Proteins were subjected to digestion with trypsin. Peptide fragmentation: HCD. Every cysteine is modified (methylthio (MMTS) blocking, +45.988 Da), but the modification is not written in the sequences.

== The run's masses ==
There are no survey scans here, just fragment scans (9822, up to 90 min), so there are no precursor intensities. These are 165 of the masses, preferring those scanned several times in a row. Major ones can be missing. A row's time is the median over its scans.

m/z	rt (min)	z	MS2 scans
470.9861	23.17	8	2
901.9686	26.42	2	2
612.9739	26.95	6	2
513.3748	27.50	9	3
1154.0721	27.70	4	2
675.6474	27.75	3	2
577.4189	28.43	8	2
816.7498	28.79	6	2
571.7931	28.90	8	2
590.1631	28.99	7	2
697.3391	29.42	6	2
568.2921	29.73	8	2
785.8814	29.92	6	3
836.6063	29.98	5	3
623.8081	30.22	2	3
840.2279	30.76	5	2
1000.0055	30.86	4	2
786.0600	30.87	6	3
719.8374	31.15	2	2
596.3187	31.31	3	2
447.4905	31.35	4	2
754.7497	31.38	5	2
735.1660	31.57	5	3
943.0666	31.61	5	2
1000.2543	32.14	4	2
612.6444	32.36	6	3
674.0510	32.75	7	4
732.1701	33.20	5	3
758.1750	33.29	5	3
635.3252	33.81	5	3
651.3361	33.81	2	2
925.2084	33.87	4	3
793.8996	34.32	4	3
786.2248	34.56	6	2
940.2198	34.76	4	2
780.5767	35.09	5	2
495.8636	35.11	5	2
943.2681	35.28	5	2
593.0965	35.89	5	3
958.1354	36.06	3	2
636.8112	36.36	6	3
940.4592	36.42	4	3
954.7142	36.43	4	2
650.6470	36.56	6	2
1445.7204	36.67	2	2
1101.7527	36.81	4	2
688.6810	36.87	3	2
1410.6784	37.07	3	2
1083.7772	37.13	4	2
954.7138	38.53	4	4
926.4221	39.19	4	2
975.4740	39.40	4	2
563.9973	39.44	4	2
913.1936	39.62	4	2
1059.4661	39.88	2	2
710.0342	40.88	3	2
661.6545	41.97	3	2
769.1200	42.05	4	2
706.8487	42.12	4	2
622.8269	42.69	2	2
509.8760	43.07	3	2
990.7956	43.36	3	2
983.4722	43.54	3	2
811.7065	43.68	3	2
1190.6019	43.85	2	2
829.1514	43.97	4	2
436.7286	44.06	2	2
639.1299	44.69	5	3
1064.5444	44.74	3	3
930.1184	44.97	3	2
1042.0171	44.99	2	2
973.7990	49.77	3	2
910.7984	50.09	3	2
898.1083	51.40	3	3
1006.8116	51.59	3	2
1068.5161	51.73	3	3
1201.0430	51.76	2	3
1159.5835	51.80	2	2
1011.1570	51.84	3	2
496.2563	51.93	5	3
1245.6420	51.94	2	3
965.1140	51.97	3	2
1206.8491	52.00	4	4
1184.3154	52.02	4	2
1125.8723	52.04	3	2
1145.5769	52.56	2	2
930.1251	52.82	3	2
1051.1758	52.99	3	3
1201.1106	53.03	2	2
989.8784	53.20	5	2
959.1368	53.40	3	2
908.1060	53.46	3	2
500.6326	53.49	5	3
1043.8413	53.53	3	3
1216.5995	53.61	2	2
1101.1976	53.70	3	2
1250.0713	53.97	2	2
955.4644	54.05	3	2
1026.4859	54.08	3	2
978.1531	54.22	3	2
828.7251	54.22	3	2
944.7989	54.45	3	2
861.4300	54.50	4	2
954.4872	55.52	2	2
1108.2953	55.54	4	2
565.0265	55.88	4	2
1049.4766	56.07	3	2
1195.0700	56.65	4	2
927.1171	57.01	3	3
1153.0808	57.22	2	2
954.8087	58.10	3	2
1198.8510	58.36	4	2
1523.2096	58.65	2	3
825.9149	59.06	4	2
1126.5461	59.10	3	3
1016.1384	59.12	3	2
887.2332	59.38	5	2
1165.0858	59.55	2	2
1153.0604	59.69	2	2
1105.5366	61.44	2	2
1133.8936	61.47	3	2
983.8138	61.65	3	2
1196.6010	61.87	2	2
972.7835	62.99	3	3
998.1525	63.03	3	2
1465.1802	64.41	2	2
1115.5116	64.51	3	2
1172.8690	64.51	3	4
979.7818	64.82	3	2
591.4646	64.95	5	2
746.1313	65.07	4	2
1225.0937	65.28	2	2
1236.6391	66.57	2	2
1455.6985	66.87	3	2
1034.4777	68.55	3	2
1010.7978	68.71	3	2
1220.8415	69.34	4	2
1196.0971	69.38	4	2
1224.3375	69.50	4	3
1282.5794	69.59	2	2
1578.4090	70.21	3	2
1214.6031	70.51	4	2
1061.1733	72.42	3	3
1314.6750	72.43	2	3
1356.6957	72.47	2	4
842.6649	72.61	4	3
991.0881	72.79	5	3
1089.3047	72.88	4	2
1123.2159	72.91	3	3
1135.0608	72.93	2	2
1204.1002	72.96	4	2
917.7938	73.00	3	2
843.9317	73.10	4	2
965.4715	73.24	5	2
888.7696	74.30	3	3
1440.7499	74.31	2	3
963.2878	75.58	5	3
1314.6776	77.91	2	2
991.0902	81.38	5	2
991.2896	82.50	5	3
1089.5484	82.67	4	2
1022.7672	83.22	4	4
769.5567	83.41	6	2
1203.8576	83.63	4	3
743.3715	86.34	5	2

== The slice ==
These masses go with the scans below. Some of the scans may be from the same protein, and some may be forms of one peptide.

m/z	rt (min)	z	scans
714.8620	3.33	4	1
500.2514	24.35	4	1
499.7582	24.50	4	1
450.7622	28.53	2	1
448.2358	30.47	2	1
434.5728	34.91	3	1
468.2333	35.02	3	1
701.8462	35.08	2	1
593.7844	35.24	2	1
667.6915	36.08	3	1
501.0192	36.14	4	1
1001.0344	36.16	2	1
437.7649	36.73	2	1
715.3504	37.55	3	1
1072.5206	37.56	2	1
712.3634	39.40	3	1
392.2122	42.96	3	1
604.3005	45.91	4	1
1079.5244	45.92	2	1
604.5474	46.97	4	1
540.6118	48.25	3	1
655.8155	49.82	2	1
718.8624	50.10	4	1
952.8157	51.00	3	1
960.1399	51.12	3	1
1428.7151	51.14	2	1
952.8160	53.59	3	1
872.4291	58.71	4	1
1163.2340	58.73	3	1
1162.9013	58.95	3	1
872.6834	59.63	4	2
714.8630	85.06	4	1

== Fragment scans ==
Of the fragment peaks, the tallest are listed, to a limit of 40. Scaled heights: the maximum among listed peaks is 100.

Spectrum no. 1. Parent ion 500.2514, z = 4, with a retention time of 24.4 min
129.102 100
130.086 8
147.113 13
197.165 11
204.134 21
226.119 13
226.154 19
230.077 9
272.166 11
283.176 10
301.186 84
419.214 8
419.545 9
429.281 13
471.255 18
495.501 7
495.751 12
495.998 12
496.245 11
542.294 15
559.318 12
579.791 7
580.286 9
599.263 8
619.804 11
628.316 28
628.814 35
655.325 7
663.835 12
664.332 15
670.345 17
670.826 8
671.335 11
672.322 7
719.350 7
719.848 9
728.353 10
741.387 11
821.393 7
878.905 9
Annotated peaks: y1 +K = 147.113, y2 +G = 204.134, y3 +P = 301.186, y4 +K = 429.281, y5^2+ +N = 272.166, y10^2+ = 579.791, y11^2+ +P = 628.316, y11^3+ = 419.214, y12^2+ +A = 663.835, y13^2+ +Q[Deamidated] = 728.353, y15^2+ +DA = 821.393, b4 = 471.255, b5 +A = 542.294, b6 +Q[Deamidated] = 671.335, b12^2+ = 670.826, y1-H2O = 129.102, y1-NH3 = 130.086, y3-H2O = 283.176, y11-NH3^2+ = 619.804, y12-NH3^2+ = 655.325, y13-H2O^2+ = 719.350, y13-NH3^2+ = 719.848, p-H2O^4+ = 495.501, p-NH3^4+ = 495.751, int(PK) = 226.154, int(ND) = 230.077, int(PKEED) = 599.263, y11^3+ 13C = 419.545, p-NH3^4+ 13C = 495.998, p-NH3^4+ 13C2 = 496.245, y11^2+ 13C = 628.814, y12^2+ 13C = 664.332
Peptide: KLNDAQ[Deamidated]APKEEDNNKPGK isolated at M+1
Confidence in the match: 0.70
Close rivals: KLNDAQ[Deamidated]APKEEDN[Deamidated]NKPGK 0.05; KLNDAQ[Deamidated]APKEEDNN[Deamidated]KPGK 0.05

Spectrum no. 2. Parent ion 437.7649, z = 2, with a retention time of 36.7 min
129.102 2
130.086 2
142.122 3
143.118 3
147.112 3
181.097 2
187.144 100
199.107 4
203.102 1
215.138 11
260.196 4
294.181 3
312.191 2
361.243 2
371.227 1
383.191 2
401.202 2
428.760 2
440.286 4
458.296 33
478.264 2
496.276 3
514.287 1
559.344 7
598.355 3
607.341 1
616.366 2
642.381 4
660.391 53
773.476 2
Annotated peaks: y1 +K = 147.112, y2 +L = 260.196, y3 +T = 361.243, y4 +P = 458.296, y5 +T = 559.344, y6 +T = 660.391, y7 +I = 773.476, b2 +TI = 215.138, b5 +TTP = 514.287, y1-H2O = 129.102, y1-NH3 = 130.086, y4-H2O = 440.286, y6-H2O = 642.381, b5-H2O = 496.276, a2 = 187.144, p-H2O^2+ = 428.760, int(TP-H2O) = 181.097, int(TP) = 199.107, int(TT) = 203.102, int(PTL-H2O) = 294.181, int(PTL) = 312.191, int(TTPT) = 401.202
Peptide: TITTPTLK
Confidence in the match: 0.99

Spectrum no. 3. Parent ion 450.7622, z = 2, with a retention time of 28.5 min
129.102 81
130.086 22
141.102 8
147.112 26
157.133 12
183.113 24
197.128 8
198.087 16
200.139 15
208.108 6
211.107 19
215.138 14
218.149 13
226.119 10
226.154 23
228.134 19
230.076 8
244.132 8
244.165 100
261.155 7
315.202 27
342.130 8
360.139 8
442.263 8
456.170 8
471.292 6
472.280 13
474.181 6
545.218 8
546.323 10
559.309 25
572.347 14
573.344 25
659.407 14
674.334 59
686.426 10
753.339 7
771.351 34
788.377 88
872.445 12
Annotated peaks: y1 +K = 147.112, y2 +A = 218.149, y5 +GPV = 471.292, y6 +T = 572.347, y1-H2O = 129.102, y1-NH3 = 130.086, y2-H2O = 200.139, b3-H2O = 198.087
Peptide: GSAITGPVAK
Confidence in the match: 0.80

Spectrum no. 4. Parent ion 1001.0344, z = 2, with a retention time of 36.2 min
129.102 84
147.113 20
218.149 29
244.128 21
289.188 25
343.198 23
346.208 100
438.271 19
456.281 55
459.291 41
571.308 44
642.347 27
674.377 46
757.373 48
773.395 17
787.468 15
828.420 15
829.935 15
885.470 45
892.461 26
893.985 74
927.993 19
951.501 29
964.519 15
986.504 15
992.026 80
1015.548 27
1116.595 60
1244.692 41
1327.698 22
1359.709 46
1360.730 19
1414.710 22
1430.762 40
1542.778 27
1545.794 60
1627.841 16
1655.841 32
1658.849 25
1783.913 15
Annotated peaks: y1 +K = 147.113, y2 +A = 218.149, y3 +A = 289.188, y4 +G = 346.208, y5 +I = 459.291, y7 +SQ = 674.377, y8 +L = 787.468, y10 +NN = 1015.548, y11 +T = 1116.595, y12 +K = 1244.692, y13 +D = 1359.709, y14 +A = 1430.762, y15 +D = 1545.794, y15^2+ = 773.395, y16 +L = 1658.849, y16^2+ = 829.935, y17^2+ +K = 893.985, y18^2+ +D = 951.501, b3 +VDK = 343.198, b4 +L = 456.281, b5 +D = 571.308, b6 +A = 642.347, b7 +D = 757.373, b8 +K = 885.470, b9 +T = 986.504, b12 +NNL = 1327.698, b13 +S = 1414.710, b14 +Q = 1542.778, b15 +I = 1655.841, b15^2+ = 828.420, b17 +GA = 1783.913, b17^2+ = 892.461, b18^2+ +A = 927.993, y1-H2O = 129.102, b4-H2O = 438.271, p-H2O^2+ = 992.026, int(DK) = 244.128
Peptide: VDKLDADKTNNLSQIGAAK
Confidence in the match: 0.99

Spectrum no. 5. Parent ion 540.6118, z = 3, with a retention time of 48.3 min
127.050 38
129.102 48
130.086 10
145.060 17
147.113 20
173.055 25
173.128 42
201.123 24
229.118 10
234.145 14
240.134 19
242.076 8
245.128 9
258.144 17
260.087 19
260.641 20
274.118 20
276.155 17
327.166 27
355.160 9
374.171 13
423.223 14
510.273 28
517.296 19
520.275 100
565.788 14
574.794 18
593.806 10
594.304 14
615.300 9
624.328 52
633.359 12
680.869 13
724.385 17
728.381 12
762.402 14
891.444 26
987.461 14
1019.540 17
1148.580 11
Annotated peaks: y1 +K = 147.113, y2 +E = 276.155, y3 +F = 423.223, y4 +P = 520.275, y4^2+ = 260.641, y5 +I = 633.359, y6 +E = 762.402, y7 +E = 891.444, y8 +K = 1019.540, y8^2+ = 510.273, y9 +E = 1148.580, y9^2+ = 574.794, y10^2+ +V = 624.328, y11^2+ +I = 680.869, y12^2+ +S = 724.385, b2 +GD = 173.055, b3 +S = 260.087, b9 = 987.461, y1-H2O = 129.102, y1-NH3 = 130.086, y2-H2O = 258.144, y9-H2O^2+ = 565.788, b3-H2O = 242.076, b4-H2O = 355.160, a2 = 145.060, int(SI-CO) = 173.128, int(SI) = 201.123, int(VE) = 229.118, int(PF) = 245.128, int(PFE) = 374.171
Peptide: GDSIVEKEEIPFEK
Confidence in the match: 0.99

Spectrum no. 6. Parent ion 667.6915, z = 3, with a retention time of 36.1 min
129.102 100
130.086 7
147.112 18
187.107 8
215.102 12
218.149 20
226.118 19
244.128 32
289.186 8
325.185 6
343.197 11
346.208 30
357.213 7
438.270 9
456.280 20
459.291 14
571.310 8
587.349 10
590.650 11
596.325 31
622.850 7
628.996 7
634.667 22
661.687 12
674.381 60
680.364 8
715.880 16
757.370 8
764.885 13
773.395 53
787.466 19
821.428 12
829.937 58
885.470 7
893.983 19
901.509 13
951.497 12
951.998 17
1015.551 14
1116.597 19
Same neutral mass as scan 4, in a different charge state and at about the same time. Shared peaks include scan 4's y7, y8, y10, y11, y15^2+, y16^2+, y17^2+ and y18^2+.
Annotated peaks: y1 +K = 147.112, y2 +A = 218.149, y3 +A = 289.186, y4 +G = 346.208, y5 +I = 459.291, y6 +Q = 587.349, y7 +S = 674.381, y8 +L = 787.466, y9 +N = 901.509, y10 +N = 1015.551, y11 +T = 1116.597, y12^2+ +K = 622.850, y13^2+ +D = 680.364, y14^2+ +A = 715.880, y15^2+ +D = 773.395, y16^2+ +L = 829.937, y17^2+ +K = 893.983, y17^3+ = 596.325, y18^2+ +D = 951.497, y18^3+ = 634.667, b2 +VD = 215.102, b3 +K = 343.197, b4 +L = 456.280, b5 +D = 571.310, b7 +AD = 757.370, b8 +K = 885.470, y1-H2O = 129.102, y1-NH3 = 130.086, y15-NH3^2+ = 764.885, y16-NH3^2+ = 821.428, b3-H2O = 325.185, b4-H2O = 438.270, a2 = 187.107, p-H2O^3+ = 661.687, int(DK) = 244.128, int(DKL) = 357.213, y18^2+ 13C = 951.998
Peptide: VDKLDADKTNNLSQIGAAK
Confidence in the match: 0.99

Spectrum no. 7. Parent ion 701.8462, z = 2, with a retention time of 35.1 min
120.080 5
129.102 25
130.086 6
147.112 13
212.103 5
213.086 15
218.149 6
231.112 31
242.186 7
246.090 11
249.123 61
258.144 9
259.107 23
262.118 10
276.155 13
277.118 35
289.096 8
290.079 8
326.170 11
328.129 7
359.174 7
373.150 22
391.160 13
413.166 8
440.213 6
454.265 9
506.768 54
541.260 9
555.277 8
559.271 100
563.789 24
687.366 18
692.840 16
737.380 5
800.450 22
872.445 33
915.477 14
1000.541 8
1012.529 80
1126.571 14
Annotated peaks: y1 +K = 147.112, y2 +E = 276.155, y5 +PGE = 559.271, y6 +K = 687.366, y7 +L = 800.450, y8 +D = 915.477, y9 +P = 1012.529, y9^2+ = 506.768, y10 +N = 1126.571, y10^2+ = 563.789, b2 +EF = 277.118, b3 +N = 391.160, y1-H2O = 129.102, y1-NH3 = 130.086, y2-H2O = 258.144, y5-H2O = 541.260, b2-H2O = 259.107, b3-H2O = 373.150, a2 = 249.123, p-H2O^2+ = 692.840, int(NP) = 212.103, int(PD) = 213.086, int(LK) = 242.186, int(FN) = 262.118, int(PDL) = 326.170, int(FNP) = 359.174, int(PGEE) = 413.166, int(NPDL) = 440.213, int(PDLK) = 454.265, imm. F = 120.080
Peptide: EFNPDLKPGEEK
Confidence in the match: 0.99

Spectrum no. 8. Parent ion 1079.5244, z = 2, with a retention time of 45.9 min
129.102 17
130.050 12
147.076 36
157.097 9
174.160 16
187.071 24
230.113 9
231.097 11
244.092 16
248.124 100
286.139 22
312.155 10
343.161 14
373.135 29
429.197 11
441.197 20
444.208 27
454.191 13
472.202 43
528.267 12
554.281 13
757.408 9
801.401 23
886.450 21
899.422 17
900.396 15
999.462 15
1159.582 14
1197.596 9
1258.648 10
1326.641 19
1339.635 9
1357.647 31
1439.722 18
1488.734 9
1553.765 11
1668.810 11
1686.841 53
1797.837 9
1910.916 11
Annotated peaks: y1 +Q = 147.076, y2 +T = 248.124, y7 = 801.401, y10 +TKE = 1159.582, y11 +V = 1258.648, y13 +TE = 1488.734, y15 +PT = 1686.841, b2 +VG = 157.097, b3 +E = 286.139, b4 +G = 343.161, b5 +E = 472.202, b9 = 900.396, b10 +V = 999.462, b13 +TKE = 1357.647, b15 +PV = 1553.765, b17 +DE = 1797.837, b17^2+ = 899.422, b18 +I = 1910.916, y1-NH3 = 130.050, y2-H2O = 230.113, y2-NH3 = 231.097, b5-H2O = 454.191, b13-H2O = 1339.635, a2 = 129.102, a5 = 444.208, int(GE) = 187.071, int(GEG) = 244.092, int(PVD) = 312.155, int(GEGE) = 373.135, int(EPTT) = 429.197, int(EPVD) = 441.197, int(PTTEV) = 528.267, int(PVDEI) = 554.281
Peptide: VGEGEPTTEVTKEPVDEITQ
Confidence in the match: 0.99

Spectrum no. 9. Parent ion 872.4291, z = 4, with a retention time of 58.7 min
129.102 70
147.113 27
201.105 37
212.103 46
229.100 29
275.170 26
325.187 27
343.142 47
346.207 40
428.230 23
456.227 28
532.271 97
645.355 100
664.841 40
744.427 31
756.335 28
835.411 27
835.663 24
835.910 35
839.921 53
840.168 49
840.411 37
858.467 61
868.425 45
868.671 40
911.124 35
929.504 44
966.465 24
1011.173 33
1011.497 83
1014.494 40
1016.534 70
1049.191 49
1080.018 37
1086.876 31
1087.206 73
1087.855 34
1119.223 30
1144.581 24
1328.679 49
Annotated peaks: y1 +K = 147.113, y2 +Q = 275.170, y3 +A = 346.207, y5 +GE = 532.271, y6 +L = 645.355, y7 +V = 744.427, y8 +N = 858.467, y9 +A = 929.504, y10 +S = 1016.534, y13 +PSQ = 1328.679, y13^2+ = 664.841, y25^3+ = 911.124, y30^3+ = 1086.876, y31^3+ +P = 1119.223, b2 +MP = 229.100, b3 +N = 343.142, b4 +L = 456.227, b7 +NAD = 756.335, b19^2+ = 1080.018, y1-H2O = 129.102, y16-NH3^2+ = 835.411, a2 = 201.105, a4 = 428.230, int(PN) = 212.103, int(PNL) = 325.187, y16-NH3^2+ 13C = 835.910, y30^3+ 13C = 1087.206
Peptide: MPNLNADQRN[Deamidated]GFIQSLKDDPSQSANVLGEAQK
Confidence in the match: 0.80
Close rivals: MPNLNADQRNGFIQ[Deamidated]SLKDDPSQSANVLGEAQK 0.05; MPNLNADQ[Deamidated]RNGFIQSLKDDPSQSANVLGEAQK 0.05
Too few site-determining ions to place the modification firmly.

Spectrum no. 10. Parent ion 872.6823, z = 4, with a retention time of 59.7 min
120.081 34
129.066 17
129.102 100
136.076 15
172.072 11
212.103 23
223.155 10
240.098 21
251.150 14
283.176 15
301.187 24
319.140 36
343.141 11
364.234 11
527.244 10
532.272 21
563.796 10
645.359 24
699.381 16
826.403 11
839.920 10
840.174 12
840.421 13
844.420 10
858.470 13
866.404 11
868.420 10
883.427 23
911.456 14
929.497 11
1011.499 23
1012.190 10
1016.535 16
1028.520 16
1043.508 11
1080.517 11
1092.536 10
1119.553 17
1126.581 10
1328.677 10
Annotated peaks: y5 = 532.272, y6 +L = 645.359, y8 +NV = 858.470, y9 +A = 929.497, y10 +S = 1016.535, y13 +PSQ = 1328.677, b3 +MPN = 343.141, y1-H2O = 129.102, y11-H2O = 1126.581, y11-H2O^2+ = 563.796, b20-H2O^2+ = 1119.553, imm. F = 120.081
Peptide: MPNLNADQRN[Deamidated]GFIQSLKDDPSQSANVLGEAQK isolated at M+1
Confidence in the match: 0.30
Close rivals: MPNLNADQRNGFIQSLKDDPSQSANVLGEAQK isolated at M+2 0.20; MPNLN[Deamidated]ADQRNGFIQSLKDDPSQSANVLGEAQK isolated at M+1 0.05
Either deamidation, or the instrument picked a heavier isotope.

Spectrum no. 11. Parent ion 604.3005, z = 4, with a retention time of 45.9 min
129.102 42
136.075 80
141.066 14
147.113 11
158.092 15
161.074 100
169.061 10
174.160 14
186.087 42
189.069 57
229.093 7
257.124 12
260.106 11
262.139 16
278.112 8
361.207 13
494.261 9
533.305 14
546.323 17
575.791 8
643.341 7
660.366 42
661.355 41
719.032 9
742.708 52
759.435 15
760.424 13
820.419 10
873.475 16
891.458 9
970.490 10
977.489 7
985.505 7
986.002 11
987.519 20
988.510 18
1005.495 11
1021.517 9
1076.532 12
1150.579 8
Annotated peaks: y1 +K = 147.113, y2 +D = 262.139, y3 +V = 361.207, y5 +GK = 546.323, y6 +N = 660.366, y7 +V = 759.435, y8 +N = 873.475, y9 +N = 987.519, y9^2+ = 494.261, y10 +Y = 1150.579, y10^2+ = 575.791, y18^2+ = 985.505, y20^3+ +NA = 719.032, y21^3+ +A = 742.708, b2 +GM = 189.069, b3 +A = 260.106, b10 = 977.489, y1-H2O = 129.102, y6-NH3 = 643.341, y9-NH3 = 970.490, a2 = 161.074, int(AN-CO) = 158.092, int(AN) = 186.087, int(NN) = 229.093, int(ANA) = 257.124, int(YN) = 278.112, imm. Y = 136.075, y18^2+ 13C = 986.002
Peptide: GMANASGFKIDTAYNNVNGKVDK
Confidence in the match: 0.99

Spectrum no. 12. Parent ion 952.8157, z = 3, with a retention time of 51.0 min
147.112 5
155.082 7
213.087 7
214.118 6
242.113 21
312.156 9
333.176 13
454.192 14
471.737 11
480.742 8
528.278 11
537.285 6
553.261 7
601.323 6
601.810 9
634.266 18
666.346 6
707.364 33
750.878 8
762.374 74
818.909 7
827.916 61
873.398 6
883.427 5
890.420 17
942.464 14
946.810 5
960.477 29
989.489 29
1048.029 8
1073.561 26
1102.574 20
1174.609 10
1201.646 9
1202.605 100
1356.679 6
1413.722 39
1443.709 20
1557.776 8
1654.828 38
Annotated peaks: y1 +K = 147.112, y3 +GE = 333.176, y6 +GED = 634.266, y8 +QK = 890.420, y9 +V = 989.489, y10 +I = 1102.574, y11 +V = 1201.646, y11^2+ = 601.323, y13 +PD = 1413.722, y13^2+ = 707.364, y14^2+ +S = 750.878, y15 +G = 1557.776, y16 +P = 1654.828, y16^2+ = 827.916, b6 = 762.374, b8 +PT = 960.477, b8^2+ = 480.742, b9 +L = 1073.561, b9^2+ = 537.285, b10 +E = 1202.605, b10^2+ = 601.810, b12 +PG = 1356.679, b13 +S = 1443.709, b19^2+ = 1048.029, y8-NH3 = 873.398, y16-H2O^2+ = 818.909, y17-H2O^2+ = 883.427, b8-H2O = 942.464, b8-H2O^2+ = 471.737, b9-H2O^2+ = 528.278, a10 = 1174.609, p-H2O^3+ = 946.810, int(PG) = 155.082, int(DP) = 213.087, int(PGS) = 242.113, int(PDV) = 312.156, int(PGSPD) = 454.192, int(PGSPDV) = 553.261
Peptide: TIREFDPTLEPGSPDVIVQKGEDGEK
Confidence in the match: 0.99

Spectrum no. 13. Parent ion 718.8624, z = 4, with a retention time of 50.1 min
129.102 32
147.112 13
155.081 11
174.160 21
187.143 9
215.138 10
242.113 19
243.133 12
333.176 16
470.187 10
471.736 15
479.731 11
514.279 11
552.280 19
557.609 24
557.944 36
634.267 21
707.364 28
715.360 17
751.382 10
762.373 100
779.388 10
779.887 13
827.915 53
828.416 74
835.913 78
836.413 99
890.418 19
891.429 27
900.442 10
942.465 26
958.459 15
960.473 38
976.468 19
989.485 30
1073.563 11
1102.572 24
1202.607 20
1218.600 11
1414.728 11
Relative to scan 12, this peptide measures about 16.00 Da heavier. Shared peaks include scan 12's b10, y1, y3, y6, y8, y9, y10 and y13^2+. Moved by the same mass, divided by the ion's charge: scan 12's y16^2+ to 835.913.
Annotated peaks: y1 +K = 147.112, y3 +GE = 333.176, y6 +GED = 634.267, y8 +QK = 890.418, y9 +V = 989.485, y10 +I = 1102.572, y13^2+ +PDV = 707.364, y15^2+ +GS = 779.388, y16^2+ +P[Oxidation] = 835.913, y16^3+ = 557.609, y17^2+ +E = 900.442, b2 +TI = 215.138, b6 = 762.373, b8 +PT = 960.473, b9 +L = 1073.563, b10 +E = 1202.607, b17^2+ = 942.465, y1-H2O = 129.102, y17-H2O^2+ = 891.429, b8-H2O^2+ = 471.736, a2 = 187.143, int(GSP) = 242.113, int(LE) = 243.133, int(P[Oxidation]GSPD) = 470.187, y16^3+ 13C = 557.944, y15^2+ 13C = 779.887, y16^2+ 13C = 836.413
Peptide: TIREFDPTLEP[Oxidation]GSPDVIVQKGEDGEK
Confidence in the match: 0.70

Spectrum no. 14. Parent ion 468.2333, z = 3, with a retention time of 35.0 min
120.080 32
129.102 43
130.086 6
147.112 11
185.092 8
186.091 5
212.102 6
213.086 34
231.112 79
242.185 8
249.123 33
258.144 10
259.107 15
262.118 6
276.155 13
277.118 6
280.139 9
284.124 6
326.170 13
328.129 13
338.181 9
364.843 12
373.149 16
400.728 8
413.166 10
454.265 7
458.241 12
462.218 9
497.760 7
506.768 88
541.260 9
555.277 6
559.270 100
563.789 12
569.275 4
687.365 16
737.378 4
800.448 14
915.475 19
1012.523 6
Same neutral mass as scan 7, in a different charge state and at about the same time. Shared peaks include that scan's y2, y5, y6, y7, y8, y9, y9^2+ and y10^2+.
Annotated peaks: y1 +K = 147.112, y2 +E = 276.155, y4 +GE = 462.218, y5 +P = 559.270, y5^2+ = 280.139, y6 +K = 687.365, y7 +L = 800.448, y7^2+ = 400.728, y8 +D = 915.475, y8^2+ = 458.241, y9 +P = 1012.523, y9^2+ = 506.768, y9^3+ = 338.181, y10^2+ +N = 563.789, b2 +EF = 277.118, y1-H2O = 129.102, y1-NH3 = 130.086, y2-H2O = 258.144, y5-H2O = 541.260, y9-H2O^2+ = 497.760, b2-H2O = 259.107, b3-H2O = 373.149, a2 = 249.123, int(PD-CO) = 185.092, int(NP) = 212.102, int(PD) = 213.086, int(LK) = 242.185, int(FN) = 262.118, int(PGE) = 284.124, int(PDL) = 326.170, int(PGEE) = 413.166, int(PDLK) = 454.265, imm. F = 120.080
Peptide: EFNPDLKPGEEK
Confidence in the match: 0.99

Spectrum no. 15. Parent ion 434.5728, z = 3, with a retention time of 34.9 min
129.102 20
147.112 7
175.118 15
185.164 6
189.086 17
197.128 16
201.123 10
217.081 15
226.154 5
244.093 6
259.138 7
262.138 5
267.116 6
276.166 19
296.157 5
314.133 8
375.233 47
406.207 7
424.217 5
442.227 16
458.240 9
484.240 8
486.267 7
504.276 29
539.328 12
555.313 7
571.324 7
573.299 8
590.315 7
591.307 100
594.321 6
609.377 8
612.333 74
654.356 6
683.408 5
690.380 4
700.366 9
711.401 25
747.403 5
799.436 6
Annotated peaks: y1 +R = 175.118, y2 +T = 276.166, y3 +V = 375.233, y4 +E = 504.276, y5 +S = 591.307, y5^2+ = 296.157, y6 +V = 690.380, y7 +G = 747.403, b2 +KP = 226.154, b4 +TD = 442.227, b5 +L = 555.313, b6 +G = 612.333, b7 +V = 711.401, y2-NH3 = 259.138, y4-H2O = 486.267, y5-H2O = 573.299, b4-H2O = 424.217, b6-H2O = 594.321, a7 = 683.408, int(TD-CO) = 189.086, int(VT) = 201.123, int(TD) = 217.081, int(PTD) = 314.133, int(PTDLG) = 484.240
Peptide: KPTDLGVSEVTR
Confidence in the match: 0.99

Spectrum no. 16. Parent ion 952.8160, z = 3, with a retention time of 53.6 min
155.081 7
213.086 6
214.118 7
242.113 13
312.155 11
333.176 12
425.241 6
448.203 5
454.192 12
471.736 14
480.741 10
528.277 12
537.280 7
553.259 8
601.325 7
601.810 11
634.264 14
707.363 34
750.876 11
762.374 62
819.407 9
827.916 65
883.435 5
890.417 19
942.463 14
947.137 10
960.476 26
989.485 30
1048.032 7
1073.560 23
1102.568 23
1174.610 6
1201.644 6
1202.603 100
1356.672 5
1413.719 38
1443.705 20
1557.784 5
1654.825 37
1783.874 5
The same precursor as scan 12, but 3 min later. The peaks in common include that scan's y11, y11^2+, y13, y13^2+, y14^2+, y15, y16 and y16^2+.
Annotated peaks: y3 +GEK = 333.176, y4 +D = 448.203, y6 +GE = 634.264, y8 +QK = 890.417, y9 +V = 989.485, y10 +I = 1102.568, y11 +V = 1201.644, y11^2+ = 601.325, y13 +PD = 1413.719, y13^2+ = 707.363, y14^2+ +S = 750.876, y15 +G = 1557.784, y16 +P = 1654.825, y16^2+ = 827.916, y17 +E = 1783.874, b6 = 762.374, b8 +PT = 960.476, b8^2+ = 480.741, b9 +L = 1073.560, b9^2+ = 537.280, b10 +E = 1202.603, b10^2+ = 601.810, b12 +PG = 1356.672, b13 +S = 1443.705, b19^2+ = 1048.032, y17-H2O^2+ = 883.435, b8-H2O = 942.463, b8-H2O^2+ = 471.736, b9-H2O^2+ = 528.277, a10 = 1174.610, p-NH3^3+ = 947.137, int(PG) = 155.081, int(DP) = 213.086, int(PGS) = 242.113, int(PDV) = 312.155, int(PDVI) = 425.241, int(PGSPD) = 454.192, int(PGSPDV) = 553.259
Peptide: TIREFDPTLEPGSPDVIVQKGEDGEK
Confidence in the match: 0.99

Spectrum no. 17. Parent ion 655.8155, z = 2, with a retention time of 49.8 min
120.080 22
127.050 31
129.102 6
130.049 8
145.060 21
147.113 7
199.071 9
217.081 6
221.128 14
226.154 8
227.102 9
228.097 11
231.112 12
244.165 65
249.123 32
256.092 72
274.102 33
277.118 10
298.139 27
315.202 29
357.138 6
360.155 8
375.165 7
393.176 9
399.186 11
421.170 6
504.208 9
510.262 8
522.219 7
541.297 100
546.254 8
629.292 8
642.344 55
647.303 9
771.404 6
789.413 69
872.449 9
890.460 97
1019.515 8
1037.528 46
Annotated peaks: y1 +K = 147.113, y2 +P = 244.165, y3 +A = 315.202, y5 +PE = 541.297, y6 +T = 642.344, y7 +F = 789.413, y8 +T = 890.460, y9 +F = 1037.528, b2 +GS = 145.060, b3 +E = 274.102, b4 +F = 421.170, b5 +T = 522.219, y1-H2O = 129.102, y2-H2O = 226.154, y7-H2O = 771.404, y8-H2O = 872.449, y9-H2O = 1019.515, y9-H2O^2+ = 510.262, b2-H2O = 127.050, b3-H2O = 256.092, b5-H2O = 504.208, a4 = 393.176, p-NH3^2+ = 647.303, int(SE-H2O) = 199.071, int(SE) = 217.081, int(FT-CO) = 221.128, int(PE) = 227.102, int(FT-H2O) = 231.112, int(FT) = 249.123, int(EF) = 277.118, int(PEA) = 298.139, int(TPEA) = 399.186, imm. F = 120.080
Peptide: GSEFTFTPEAPK
Confidence in the match: 0.99

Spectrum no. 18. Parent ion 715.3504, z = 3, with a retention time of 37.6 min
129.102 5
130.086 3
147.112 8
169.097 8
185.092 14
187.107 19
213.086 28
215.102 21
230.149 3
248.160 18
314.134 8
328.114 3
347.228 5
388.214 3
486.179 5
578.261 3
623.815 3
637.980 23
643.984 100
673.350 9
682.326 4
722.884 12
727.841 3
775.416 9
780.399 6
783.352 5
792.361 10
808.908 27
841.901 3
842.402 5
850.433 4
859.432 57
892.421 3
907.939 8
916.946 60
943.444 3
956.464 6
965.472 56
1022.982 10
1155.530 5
Annotated peaks: y1 +K = 147.112, y2 +T = 248.160, y3 +V = 347.228, y7 = 775.416, y7^2+ = 388.214, y11^2+ = 623.815, y12^2+ +V = 673.350, y13^2+ +V = 722.884, y14^2+ +D = 780.399, y15^2+ +G = 808.908, y16^2+ +T = 859.432, y17^2+ +D = 916.946, y18^2+ +P = 965.472, y18^3+ = 643.984, y19^2+ +D = 1022.982, y19^3+ = 682.326, b2 +VD = 215.102, y1-H2O = 129.102, y1-NH3 = 130.086, y2-H2O = 230.149, y16-H2O^2+ = 850.433, y17-H2O^2+ = 907.939, y18-H2O^2+ = 956.464, a2 = 187.107, int(DP-CO) = 185.092, int(DP) = 213.086, int(PDT) = 314.134, int(DPD) = 328.114, int(PDTGD) = 486.179
Peptide: VDPDTGDVVERGEPTTEVTK
Confidence in the match: 0.99

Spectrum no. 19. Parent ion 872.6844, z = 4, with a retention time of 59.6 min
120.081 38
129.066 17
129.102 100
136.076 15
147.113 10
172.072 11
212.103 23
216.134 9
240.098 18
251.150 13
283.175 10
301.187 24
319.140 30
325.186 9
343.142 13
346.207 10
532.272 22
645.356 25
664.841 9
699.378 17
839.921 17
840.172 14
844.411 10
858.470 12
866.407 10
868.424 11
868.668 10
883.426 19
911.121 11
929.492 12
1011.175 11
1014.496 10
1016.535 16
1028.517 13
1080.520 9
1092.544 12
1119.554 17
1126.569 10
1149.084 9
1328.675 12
Annotated peaks: y1 +K = 147.113, y3 +AQ = 346.207, y5 +GE = 532.272, y6 +L = 645.356, y8 +NV = 858.470, y10 +SA = 1016.535, y13 +PSQ = 1328.675, y13^2+ = 664.841, b3 +MPN = 343.142, y1-H2O = 129.102, int(NGF) = 319.140, int(PNL) = 325.186, imm. F = 120.081
Peptide: MPNLNADQRNGFIQSLKDDPSQSANVLGEAQK isolated at M+2
Confidence in the match: 0.65
Close rivals: MPNLNADQRN[Deamidated]GFIQSLKDDPSQSANVLGEAQK isolated at M+1 0.20
Either deamidation, or the instrument picked a heavier isotope.

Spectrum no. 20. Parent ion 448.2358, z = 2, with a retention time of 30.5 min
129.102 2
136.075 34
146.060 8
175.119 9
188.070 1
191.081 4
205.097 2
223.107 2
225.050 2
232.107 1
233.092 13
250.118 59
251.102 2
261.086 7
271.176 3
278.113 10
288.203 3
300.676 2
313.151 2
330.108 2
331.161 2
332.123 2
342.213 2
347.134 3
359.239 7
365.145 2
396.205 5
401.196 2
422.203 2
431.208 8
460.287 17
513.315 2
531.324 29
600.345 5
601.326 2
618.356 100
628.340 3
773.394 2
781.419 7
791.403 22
Annotated peaks: y1 +R = 175.119, y2 +L = 288.203, y3 +A = 359.239, y4 +T = 460.287, y5 +A = 531.324, y6 +S = 618.356, y7 +Y = 781.419, b2 +NY = 278.113, b3 +S = 365.145, y2-NH3 = 271.176, y3-NH3 = 342.213, y5-H2O = 513.315, y6-H2O = 600.345, y6-NH3 = 601.326, y6-H2O^2+ = 300.676, b2-NH3 = 261.086, b3-H2O = 347.134, a2 = 250.118, int(YS-CO) = 223.107, int(YS-H2O) = 233.092, int(YS) = 251.102, int(SATA) = 331.161, imm. Y = 136.075
Peptide: NYSATALR
Confidence in the match: 0.99

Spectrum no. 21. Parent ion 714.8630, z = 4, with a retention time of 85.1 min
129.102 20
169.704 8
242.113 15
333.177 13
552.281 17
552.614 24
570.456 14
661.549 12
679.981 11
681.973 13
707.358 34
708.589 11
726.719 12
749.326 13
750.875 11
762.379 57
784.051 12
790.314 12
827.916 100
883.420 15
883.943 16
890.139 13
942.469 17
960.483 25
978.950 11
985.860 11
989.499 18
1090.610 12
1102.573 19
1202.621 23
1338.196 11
Same neutral mass as scan 12, at another charge, but 34 min later. Shared peaks include that scan's b8, b10, y3, y9, y10, y13^2+, y14^2+ and y16^2+.
Annotated peaks: y3 +GEK = 333.177, y9 = 989.499, y10 +I = 1102.573, y13^2+ +PDV = 707.358, y14^2+ +S = 750.875, y16^2+ +PG = 827.916, y16^3+ = 552.281, b6 = 762.379, b8 +PT = 960.483, b10 +LE = 1202.621, y1-H2O = 129.102, y17-H2O^2+ = 883.420, y17-NH3^2+ = 883.943, b8-H2O = 942.469, int(PGS) = 242.113, y16^3+ 13C = 552.614
Peptide: TIREFDPTLEPGSPDVIVQKGEDGEK
Confidence in the match: 0.90

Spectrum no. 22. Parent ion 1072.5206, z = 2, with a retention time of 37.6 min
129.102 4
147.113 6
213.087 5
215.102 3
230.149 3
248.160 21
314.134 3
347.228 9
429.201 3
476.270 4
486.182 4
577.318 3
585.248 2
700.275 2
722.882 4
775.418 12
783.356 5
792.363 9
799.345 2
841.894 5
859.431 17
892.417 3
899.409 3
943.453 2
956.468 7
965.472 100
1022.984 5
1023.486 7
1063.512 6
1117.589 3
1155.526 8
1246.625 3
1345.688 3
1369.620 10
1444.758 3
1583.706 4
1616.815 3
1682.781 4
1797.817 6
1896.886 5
The same neutral mass as scan 18, in a different charge state and at about the same time. Shared peaks include scan 18's y1, y2, y3, y7, y13^2+, y16^2+, y18^2+ and y19^2+.
Annotated peaks: y1 +K = 147.113, y2 +T = 248.160, y3 +V = 347.228, y4 +E = 476.270, y5 +T = 577.318, y7 +PT = 775.418, y10 +RGE = 1117.589, y11 +E = 1246.625, y12 +V = 1345.688, y13 +V = 1444.758, y13^2+ = 722.882, y15 +GD = 1616.815, y16^2+ +T = 859.431, y18^2+ +PD = 965.472, y19^2+ +D = 1022.984, b2 +VD = 215.102, b6 = 585.248, b7 +D = 700.275, b8 +V = 799.345, b13 = 1369.620, b17 = 1797.817, b17^2+ = 899.409, b18 +V = 1896.886, y1-H2O = 129.102, y2-H2O = 230.149, y18-H2O^2+ = 956.468, p-H2O^2+ = 1063.512, int(DP) = 213.087, int(PDT) = 314.134, int(PDTGD) = 486.182, y19^2+ 13C = 1023.486
Peptide: VDPDTGDVVERGEPTTEVTK
Confidence in the match: 0.99

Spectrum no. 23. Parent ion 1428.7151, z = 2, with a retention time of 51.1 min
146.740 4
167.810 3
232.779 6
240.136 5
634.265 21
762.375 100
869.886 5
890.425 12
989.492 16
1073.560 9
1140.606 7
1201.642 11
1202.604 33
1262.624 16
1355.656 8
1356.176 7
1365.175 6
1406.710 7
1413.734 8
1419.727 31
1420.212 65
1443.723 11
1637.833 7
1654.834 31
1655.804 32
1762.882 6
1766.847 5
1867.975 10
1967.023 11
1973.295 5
Same neutral mass as scan 21, in a different charge state, but 34 min earlier. Recurring here: scan 21's b6, b10 and y9.
Annotated peaks: y6 = 634.265, y8 +QK = 890.425, y9 +V = 989.492, y11 +VI = 1201.642, y13 +PD = 1413.734, y16 +PGS = 1654.834, b6 = 762.375, b9 +PTL = 1073.560, b10 +E = 1202.604, b13 +PGS = 1443.723, b15 +PD = 1655.804, b17 +VI = 1867.975, b18 +V = 1967.023, b21^2+ +QKG = 1140.606, b23^2+ +ED = 1262.624, b25^2+ +GE = 1355.656, y16-NH3 = 1637.833, y17-NH3 = 1766.847, p-H2O^2+ = 1419.727, p-NH3^2+ = 1420.212
Peptide: TIREFDPTLEPGSPDVIVQKGEDGEK
Confidence in the match: 0.90

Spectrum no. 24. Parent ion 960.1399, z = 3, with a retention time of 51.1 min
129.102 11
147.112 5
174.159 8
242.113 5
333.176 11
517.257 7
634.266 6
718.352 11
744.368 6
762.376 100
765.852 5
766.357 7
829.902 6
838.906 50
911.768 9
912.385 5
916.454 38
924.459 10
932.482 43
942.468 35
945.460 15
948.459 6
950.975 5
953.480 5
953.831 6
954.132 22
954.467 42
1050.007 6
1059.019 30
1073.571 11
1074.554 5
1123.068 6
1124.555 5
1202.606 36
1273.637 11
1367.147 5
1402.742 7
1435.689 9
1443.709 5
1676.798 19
Annotated peaks: y1 +K = 147.112, y3 +GE = 333.176, y6 +GED = 634.266, y13 = 1435.689, y13^2+ = 718.352, y16 +PGS = 1676.798, y16^2+ = 838.906, b6 = 762.376, b9 +PTL = 1073.571, b10 +E = 1202.606, b13 +PGS = 1443.709, b17^2+ = 945.460, b19^2+ +VQ = 1059.019, b20^2+ +K = 1123.068, b23^2+ +GED = 1273.637, y1-H2O = 129.102, y16-H2O^2+ = 829.902, y18-H2O^2+ = 950.975, b6-H2O = 744.368, b8-H2O = 942.468, b19-H2O^2+ = 1050.007, p-H2O^3+ = 954.132, p-NH3^3+ = 954.467, int(PGS) = 242.113
Peptide: TIREFDPTLEPGSPDVIVQKGEDGEK with a sodium ion in place of a proton (+21.982 Da); the site is not settled
Confidence in the match: 0.40

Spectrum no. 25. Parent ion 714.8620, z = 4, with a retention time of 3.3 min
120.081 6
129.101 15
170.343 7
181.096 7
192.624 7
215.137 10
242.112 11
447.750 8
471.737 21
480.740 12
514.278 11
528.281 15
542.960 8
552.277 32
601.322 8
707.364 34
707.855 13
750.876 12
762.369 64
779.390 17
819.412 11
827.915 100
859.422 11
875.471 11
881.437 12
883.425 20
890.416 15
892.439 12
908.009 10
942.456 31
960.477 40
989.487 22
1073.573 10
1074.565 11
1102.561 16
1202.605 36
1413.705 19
Same neutral mass as scan 23, at another charge, but 48 min earlier. Shared peaks include that scan's b6, b9, b10, y8, y9 and y13.
Annotated peaks: y8 = 890.416, y9 +V = 989.487, y10 +I = 1102.561, y11^2+ +V = 601.322, y13 +PD = 1413.705, y13^2+ = 707.364, y14^2+ +S = 750.876, y15^2+ +G = 779.390, y16^2+ +P = 827.915, y16^3+ = 552.277, y17^2+ +E = 892.439, y24^3+ = 881.437, b2 +TI = 215.137, b6 = 762.369, b7 +P = 859.422, b8 +T = 960.477, b8^2+ = 480.740, b9 +L = 1073.573, b10 +E = 1202.605, y1-H2O = 129.101, y16-NH3^2+ = 819.412, y17-H2O^2+ = 883.425, b8-H2O = 942.456, b8-H2O^2+ = 471.737, b9-H2O^2+ = 528.281, int(PGS) = 242.112, imm. F = 120.081
Peptide: TIREFDPTLEPGSPDVIVQKGEDGEK
Confidence in the match: 0.99

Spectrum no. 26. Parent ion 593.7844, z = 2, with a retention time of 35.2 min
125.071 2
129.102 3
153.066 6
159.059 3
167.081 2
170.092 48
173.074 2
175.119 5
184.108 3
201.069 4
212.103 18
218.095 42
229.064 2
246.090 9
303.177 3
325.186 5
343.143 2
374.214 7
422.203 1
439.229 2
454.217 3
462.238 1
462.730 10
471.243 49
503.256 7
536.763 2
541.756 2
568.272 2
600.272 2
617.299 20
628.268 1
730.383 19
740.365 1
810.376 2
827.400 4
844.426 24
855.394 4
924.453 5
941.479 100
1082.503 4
Annotated peaks: y1 +R = 175.119, y2 +Q = 303.177, y3 +A = 374.214, y4 +E = 503.256, y5 +N = 617.299, y6 +L = 730.383, y7 +N = 844.426, y8 +P = 941.479, y8^2+ = 471.243, y9^2+ +M = 536.763, b2 +NM = 246.090, b3 +P = 343.143, y5-NH3 = 600.272, y7-NH3 = 827.400, y8-NH3 = 924.453, y8-H2O^2+ = 462.238, y8-NH3^2+ = 462.730, b2-NH3 = 229.064, a2 = 218.095, int(PN-CO) = 184.108, int(PN) = 212.103, int(PNL) = 325.186, int(PNLN) = 439.229, int(PNLNE) = 568.272
Peptide: NMPNLNEAQR
Confidence in the match: 0.99

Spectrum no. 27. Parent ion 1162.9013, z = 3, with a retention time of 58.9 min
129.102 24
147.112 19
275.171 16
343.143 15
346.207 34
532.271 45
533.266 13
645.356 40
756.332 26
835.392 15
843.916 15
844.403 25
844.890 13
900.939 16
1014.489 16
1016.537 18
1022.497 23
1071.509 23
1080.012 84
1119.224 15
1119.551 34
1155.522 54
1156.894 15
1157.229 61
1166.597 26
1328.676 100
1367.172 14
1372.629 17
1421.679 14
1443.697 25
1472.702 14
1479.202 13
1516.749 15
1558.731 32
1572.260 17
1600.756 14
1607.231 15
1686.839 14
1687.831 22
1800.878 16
Annotated peaks: y1 +K = 147.112, y2 +Q = 275.171, y3 +A = 346.207, y5 +GE = 532.271, y6 +L = 645.356, y10 = 1016.537, y13 +PSQ = 1328.676, y14 +D = 1443.697, y15 +D = 1558.731, y16 +K = 1686.839, y16^2+ = 843.916, y22^2+ = 1166.597, y31^3+ = 1119.224, b3 +MPN = 343.143, b7 = 756.332, b10 +QRN[Deamidated] = 1155.522, b13 +GFI = 1472.702, b14 +Q = 1600.756, b15^2+ +S = 844.403, b16 +L = 1800.878, b16^2+ = 900.939, b18^2+ +KD = 1022.497, b19^2+ +D = 1080.012, b26^2+ = 1421.679, y1-H2O = 129.102, b15-H2O^2+ = 835.392, b19-NH3^2+ = 1071.509, p-H2O^3+ = 1156.894, p-NH3^3+ = 1157.229, y31^3+ 13C = 1119.551, y16 13C = 1687.831
Peptide: MPNLNADQRN[Deamidated]GFIQSLKDDPSQSANVLGEAQK
Confidence in the match: 0.98

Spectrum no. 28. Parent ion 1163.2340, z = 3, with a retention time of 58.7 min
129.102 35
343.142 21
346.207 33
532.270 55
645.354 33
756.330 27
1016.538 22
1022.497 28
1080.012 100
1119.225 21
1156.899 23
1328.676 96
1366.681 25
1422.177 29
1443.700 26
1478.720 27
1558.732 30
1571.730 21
Annotated peaks: y3 +AQK = 346.207, y5 +GE = 532.270, y6 +L = 645.354, y10 = 1016.538, y13 +PSQ = 1328.676, y14 +D = 1443.700, y15 +D = 1558.732, y31^3+ = 1119.225, b3 +MPN = 343.142, b7 = 756.330, b18^2+ = 1022.497, b19^2+ +D = 1080.012, y1-H2O = 129.102, p-H2O^3+ = 1156.899
Peptide: MPNLNADQRN[Deamidated]GFIQSLKDDPSQSANVLGEAQK isolated at M+1
Confidence in the match: 0.85

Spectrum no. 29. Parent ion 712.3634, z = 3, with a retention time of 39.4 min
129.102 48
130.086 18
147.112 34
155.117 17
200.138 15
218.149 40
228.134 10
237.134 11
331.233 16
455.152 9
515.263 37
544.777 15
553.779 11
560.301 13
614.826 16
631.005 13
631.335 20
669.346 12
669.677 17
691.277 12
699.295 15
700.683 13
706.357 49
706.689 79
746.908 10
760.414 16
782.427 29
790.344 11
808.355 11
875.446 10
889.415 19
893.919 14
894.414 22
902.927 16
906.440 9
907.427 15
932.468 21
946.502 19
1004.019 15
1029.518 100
Annotated peaks: y2 +KA = 218.149, y6 = 631.335, y9 +DTV = 946.502, y12^2+ +KPG = 614.826, y15^2+ +HVV = 782.427, y19^3+ = 631.005, y20^3+ +D = 669.346, b8 = 808.355, b9 +V = 907.427, y2-H2O = 200.138, b5-H2O = 455.152, b7-H2O = 691.277, b8-H2O = 790.344, b9-H2O = 889.415, p-H2O^3+ = 706.357, p-NH3^3+ = 706.689, y20^3+ 13C = 669.677
Peptide: EDGNGVHVVKPGDTVNDIAKA
Confidence in the match: 0.90

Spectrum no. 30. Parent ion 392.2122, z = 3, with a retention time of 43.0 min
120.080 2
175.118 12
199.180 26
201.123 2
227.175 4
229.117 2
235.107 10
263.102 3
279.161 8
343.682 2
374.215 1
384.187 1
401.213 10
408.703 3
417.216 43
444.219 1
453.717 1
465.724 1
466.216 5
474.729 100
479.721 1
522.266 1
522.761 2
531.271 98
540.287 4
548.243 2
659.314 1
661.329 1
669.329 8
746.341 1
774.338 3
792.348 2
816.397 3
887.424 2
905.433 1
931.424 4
Annotated peaks: y1 +R = 175.118, y3 +PE = 401.213, y4^2+ +R = 279.161, y5^2+ +E = 343.682, y6^2+ +F = 417.216, y7^2+ +D = 474.729, y8^2+ +L = 531.271, b2 +LL = 227.175, y3-NH3 = 384.187, y4-NH3 = 540.287, y5-NH3 = 669.329, y6-NH3 = 816.397, y6-NH3^2+ = 408.703, y7-NH3 = 931.424, y7-H2O^2+ = 465.724, y7-NH3^2+ = 466.216, y8-H2O^2+ = 522.266, y8-NH3^2+ = 522.761, a2 = 199.180, int(LD-CO) = 201.123, int(LD) = 229.117, int(DF-CO) = 235.107, int(DF) = 263.102, int(DFER) = 548.243, imm. F = 120.080
Peptide: LLDFERPER
Confidence in the match: 0.99

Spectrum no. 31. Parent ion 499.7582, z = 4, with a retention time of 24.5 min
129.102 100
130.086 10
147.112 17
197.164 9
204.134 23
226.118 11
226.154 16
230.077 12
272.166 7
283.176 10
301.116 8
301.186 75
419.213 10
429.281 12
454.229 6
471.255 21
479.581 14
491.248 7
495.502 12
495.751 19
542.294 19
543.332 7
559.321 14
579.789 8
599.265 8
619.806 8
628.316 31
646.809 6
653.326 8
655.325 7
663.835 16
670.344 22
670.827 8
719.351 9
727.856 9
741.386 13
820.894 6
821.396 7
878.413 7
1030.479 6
Annotated peaks: y1 +K = 147.112, y2 +G = 204.134, y3 +P = 301.186, y4 +K = 429.281, y5^2+ +N = 272.166, y9 = 1030.479, y10^2+ +K = 579.789, y11^2+ +P = 628.316, y11^3+ = 419.213, y12^2+ +A = 663.835, y15^2+ +DAQ = 820.894, b4 = 471.255, b5 +A = 542.294, b6 +Q = 670.344, b7 +A = 741.386, y1-H2O = 129.102, y1-NH3 = 130.086, y3-H2O = 283.176, y11-NH3^2+ = 619.806, y12-NH3^2+ = 655.325, y13-NH3^2+ = 719.351, b4-NH3 = 454.229, b6-NH3 = 653.326, p-NH3^4+ = 495.502, int(PK) = 226.154, int(ND) = 230.077, int(NDA) = 301.116, int(PKEED) = 599.265, p-NH3^4+ 13C = 495.751, y15^2+ 13C = 821.396
Peptide: KLNDAQAPKEEDNNKPGK
Confidence in the match: 0.99

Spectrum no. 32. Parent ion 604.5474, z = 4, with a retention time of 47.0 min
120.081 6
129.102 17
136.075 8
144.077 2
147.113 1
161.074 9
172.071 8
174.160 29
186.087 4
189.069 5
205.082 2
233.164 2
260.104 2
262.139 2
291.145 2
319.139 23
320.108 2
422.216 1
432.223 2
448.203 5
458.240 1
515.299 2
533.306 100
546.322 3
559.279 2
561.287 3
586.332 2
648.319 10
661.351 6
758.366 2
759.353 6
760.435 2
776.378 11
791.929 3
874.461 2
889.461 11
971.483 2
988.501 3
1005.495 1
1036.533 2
Relative to scan 11, the neutral mass is about 0.99 Da heavier. Recurring here: that scan's b2, b3, y1, y2 and y5. Shifted by that mass: that scan's y6 to 661.351, y8 to 874.461, y9 to 988.501.
Annotated peaks: y1 +K = 147.113, y2 +D = 262.139, y5 +GKV = 546.322, y6 +N[Deamidated] = 661.351, y8 +NV = 874.461, y9 +N = 988.501, y14^2+ = 776.378, b2 +GM = 189.069, b3 +A = 260.104, y1-H2O = 129.102, y9-NH3 = 971.483, a2 = 161.074, imm. F = 120.081, imm. Y = 136.075
Peptide: GMANASGFKIDTAYNNVN[Deamidated]GKVDK
Confidence in the match: 0.90

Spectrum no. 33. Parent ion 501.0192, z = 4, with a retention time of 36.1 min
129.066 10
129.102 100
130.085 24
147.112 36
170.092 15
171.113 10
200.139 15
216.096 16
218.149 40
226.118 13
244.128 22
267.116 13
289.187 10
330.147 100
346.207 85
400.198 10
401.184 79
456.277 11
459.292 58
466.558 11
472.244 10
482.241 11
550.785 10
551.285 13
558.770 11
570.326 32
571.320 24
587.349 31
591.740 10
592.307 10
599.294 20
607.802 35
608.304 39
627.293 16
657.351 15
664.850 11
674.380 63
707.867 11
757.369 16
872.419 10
The same neutral mass as scan 6, at another charge and at about the same time. Shared peaks include scan 6's b7, y1, y2, y3, y4, y5, y6 and y7.
Annotated peaks: y1 +K = 147.112, y2 +A = 218.149, y3 +A = 289.187, y4 +G = 346.207, y5 +I = 459.292, y6 +Q = 587.349, y7 +S = 674.380, b4 = 456.277, b7 +DAD = 757.369, b10^2+ +KTN = 550.785, b11^2+ +N = 607.802, b13^2+ +LS = 707.867, b13^3+ = 472.244, y1-H2O = 129.102, y1-NH3 = 130.085, y2-H2O = 200.139, y6-NH3 = 570.326, y7-NH3 = 657.351, b11-NH3^2+ = 599.294, int(GA) = 129.066, int(IG) = 171.113, int(TN) = 216.096, int(DK) = 244.128, b10^2+ 13C = 551.285, b11^2+ 13C = 608.304
Peptide: VDKLDADKTNNLSQIGAAK
Confidence in the match: 0.99

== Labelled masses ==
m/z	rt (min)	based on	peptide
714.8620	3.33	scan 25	TIREFDPTLEPGSPDVIVQKGEDGEK
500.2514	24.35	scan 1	KLNDAQ[Deamidated]APKEEDNNKPGK isolated at M+1 (uncertain)
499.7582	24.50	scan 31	KLNDAQAPKEEDNNKPGK
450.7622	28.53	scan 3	GSAITGPVAK (uncertain)
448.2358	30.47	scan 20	NYSATALR
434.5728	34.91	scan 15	KPTDLGVSEVTR
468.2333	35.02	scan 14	EFNPDLKPGEEK
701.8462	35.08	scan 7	EFNPDLKPGEEK
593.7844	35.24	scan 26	NMPNLNEAQR
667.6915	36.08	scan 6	VDKLDADKTNNLSQIGAAK
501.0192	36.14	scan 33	VDKLDADKTNNLSQIGAAK
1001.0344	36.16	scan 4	VDKLDADKTNNLSQIGAAK
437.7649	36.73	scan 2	TITTPTLK
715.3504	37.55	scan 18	VDPDTGDVVERGEPTTEVTK
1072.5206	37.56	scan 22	VDPDTGDVVERGEPTTEVTK
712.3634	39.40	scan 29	EDGNGVHVVKPGDTVNDIAKA
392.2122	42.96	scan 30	LLDFERPER
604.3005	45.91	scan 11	GMANASGFKIDTAYNNVNGKVDK
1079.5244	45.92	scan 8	VGEGEPTTEVTKEPVDEITQ
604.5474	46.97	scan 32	GMANASGFKIDTAYNNVN[Deamidated]GKVDK
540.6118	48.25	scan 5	GDSIVEKEEIPFEK
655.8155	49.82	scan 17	GSEFTFTPEAPK
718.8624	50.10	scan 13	TIREFDPTLEP[Oxidation]GSPDVIVQKGEDGEK (uncertain)
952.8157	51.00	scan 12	TIREFDPTLEPGSPDVIVQKGEDGEK
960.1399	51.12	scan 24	TIREFDPTLEPGSPDVIVQKGEDGEK and a sodium ion in place of a proton (+21.982 Da), position not fixed by the fragments (only a guess)
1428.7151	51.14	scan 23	TIREFDPTLEPGSPDVIVQKGEDGEK
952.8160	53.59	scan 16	TIREFDPTLEPGSPDVIVQKGEDGEK
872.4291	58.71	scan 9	MPNLNADQRN[Deamidated]GFIQSLKDDPSQSANVLGEAQK (site uncertain)
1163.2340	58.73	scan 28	MPNLNADQRN[Deamidated]GFIQSLKDDPSQSANVLGEAQK isolated at M+1
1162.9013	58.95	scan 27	MPNLNADQRN[Deamidated]GFIQSLKDDPSQSANVLGEAQK
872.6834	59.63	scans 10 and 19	MPNLNADQRNGFIQSLKDDPSQSANVLGEAQK isolated at M+2 (uncertain)
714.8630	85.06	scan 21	TIREFDPTLEPGSPDVIVQKGEDGEK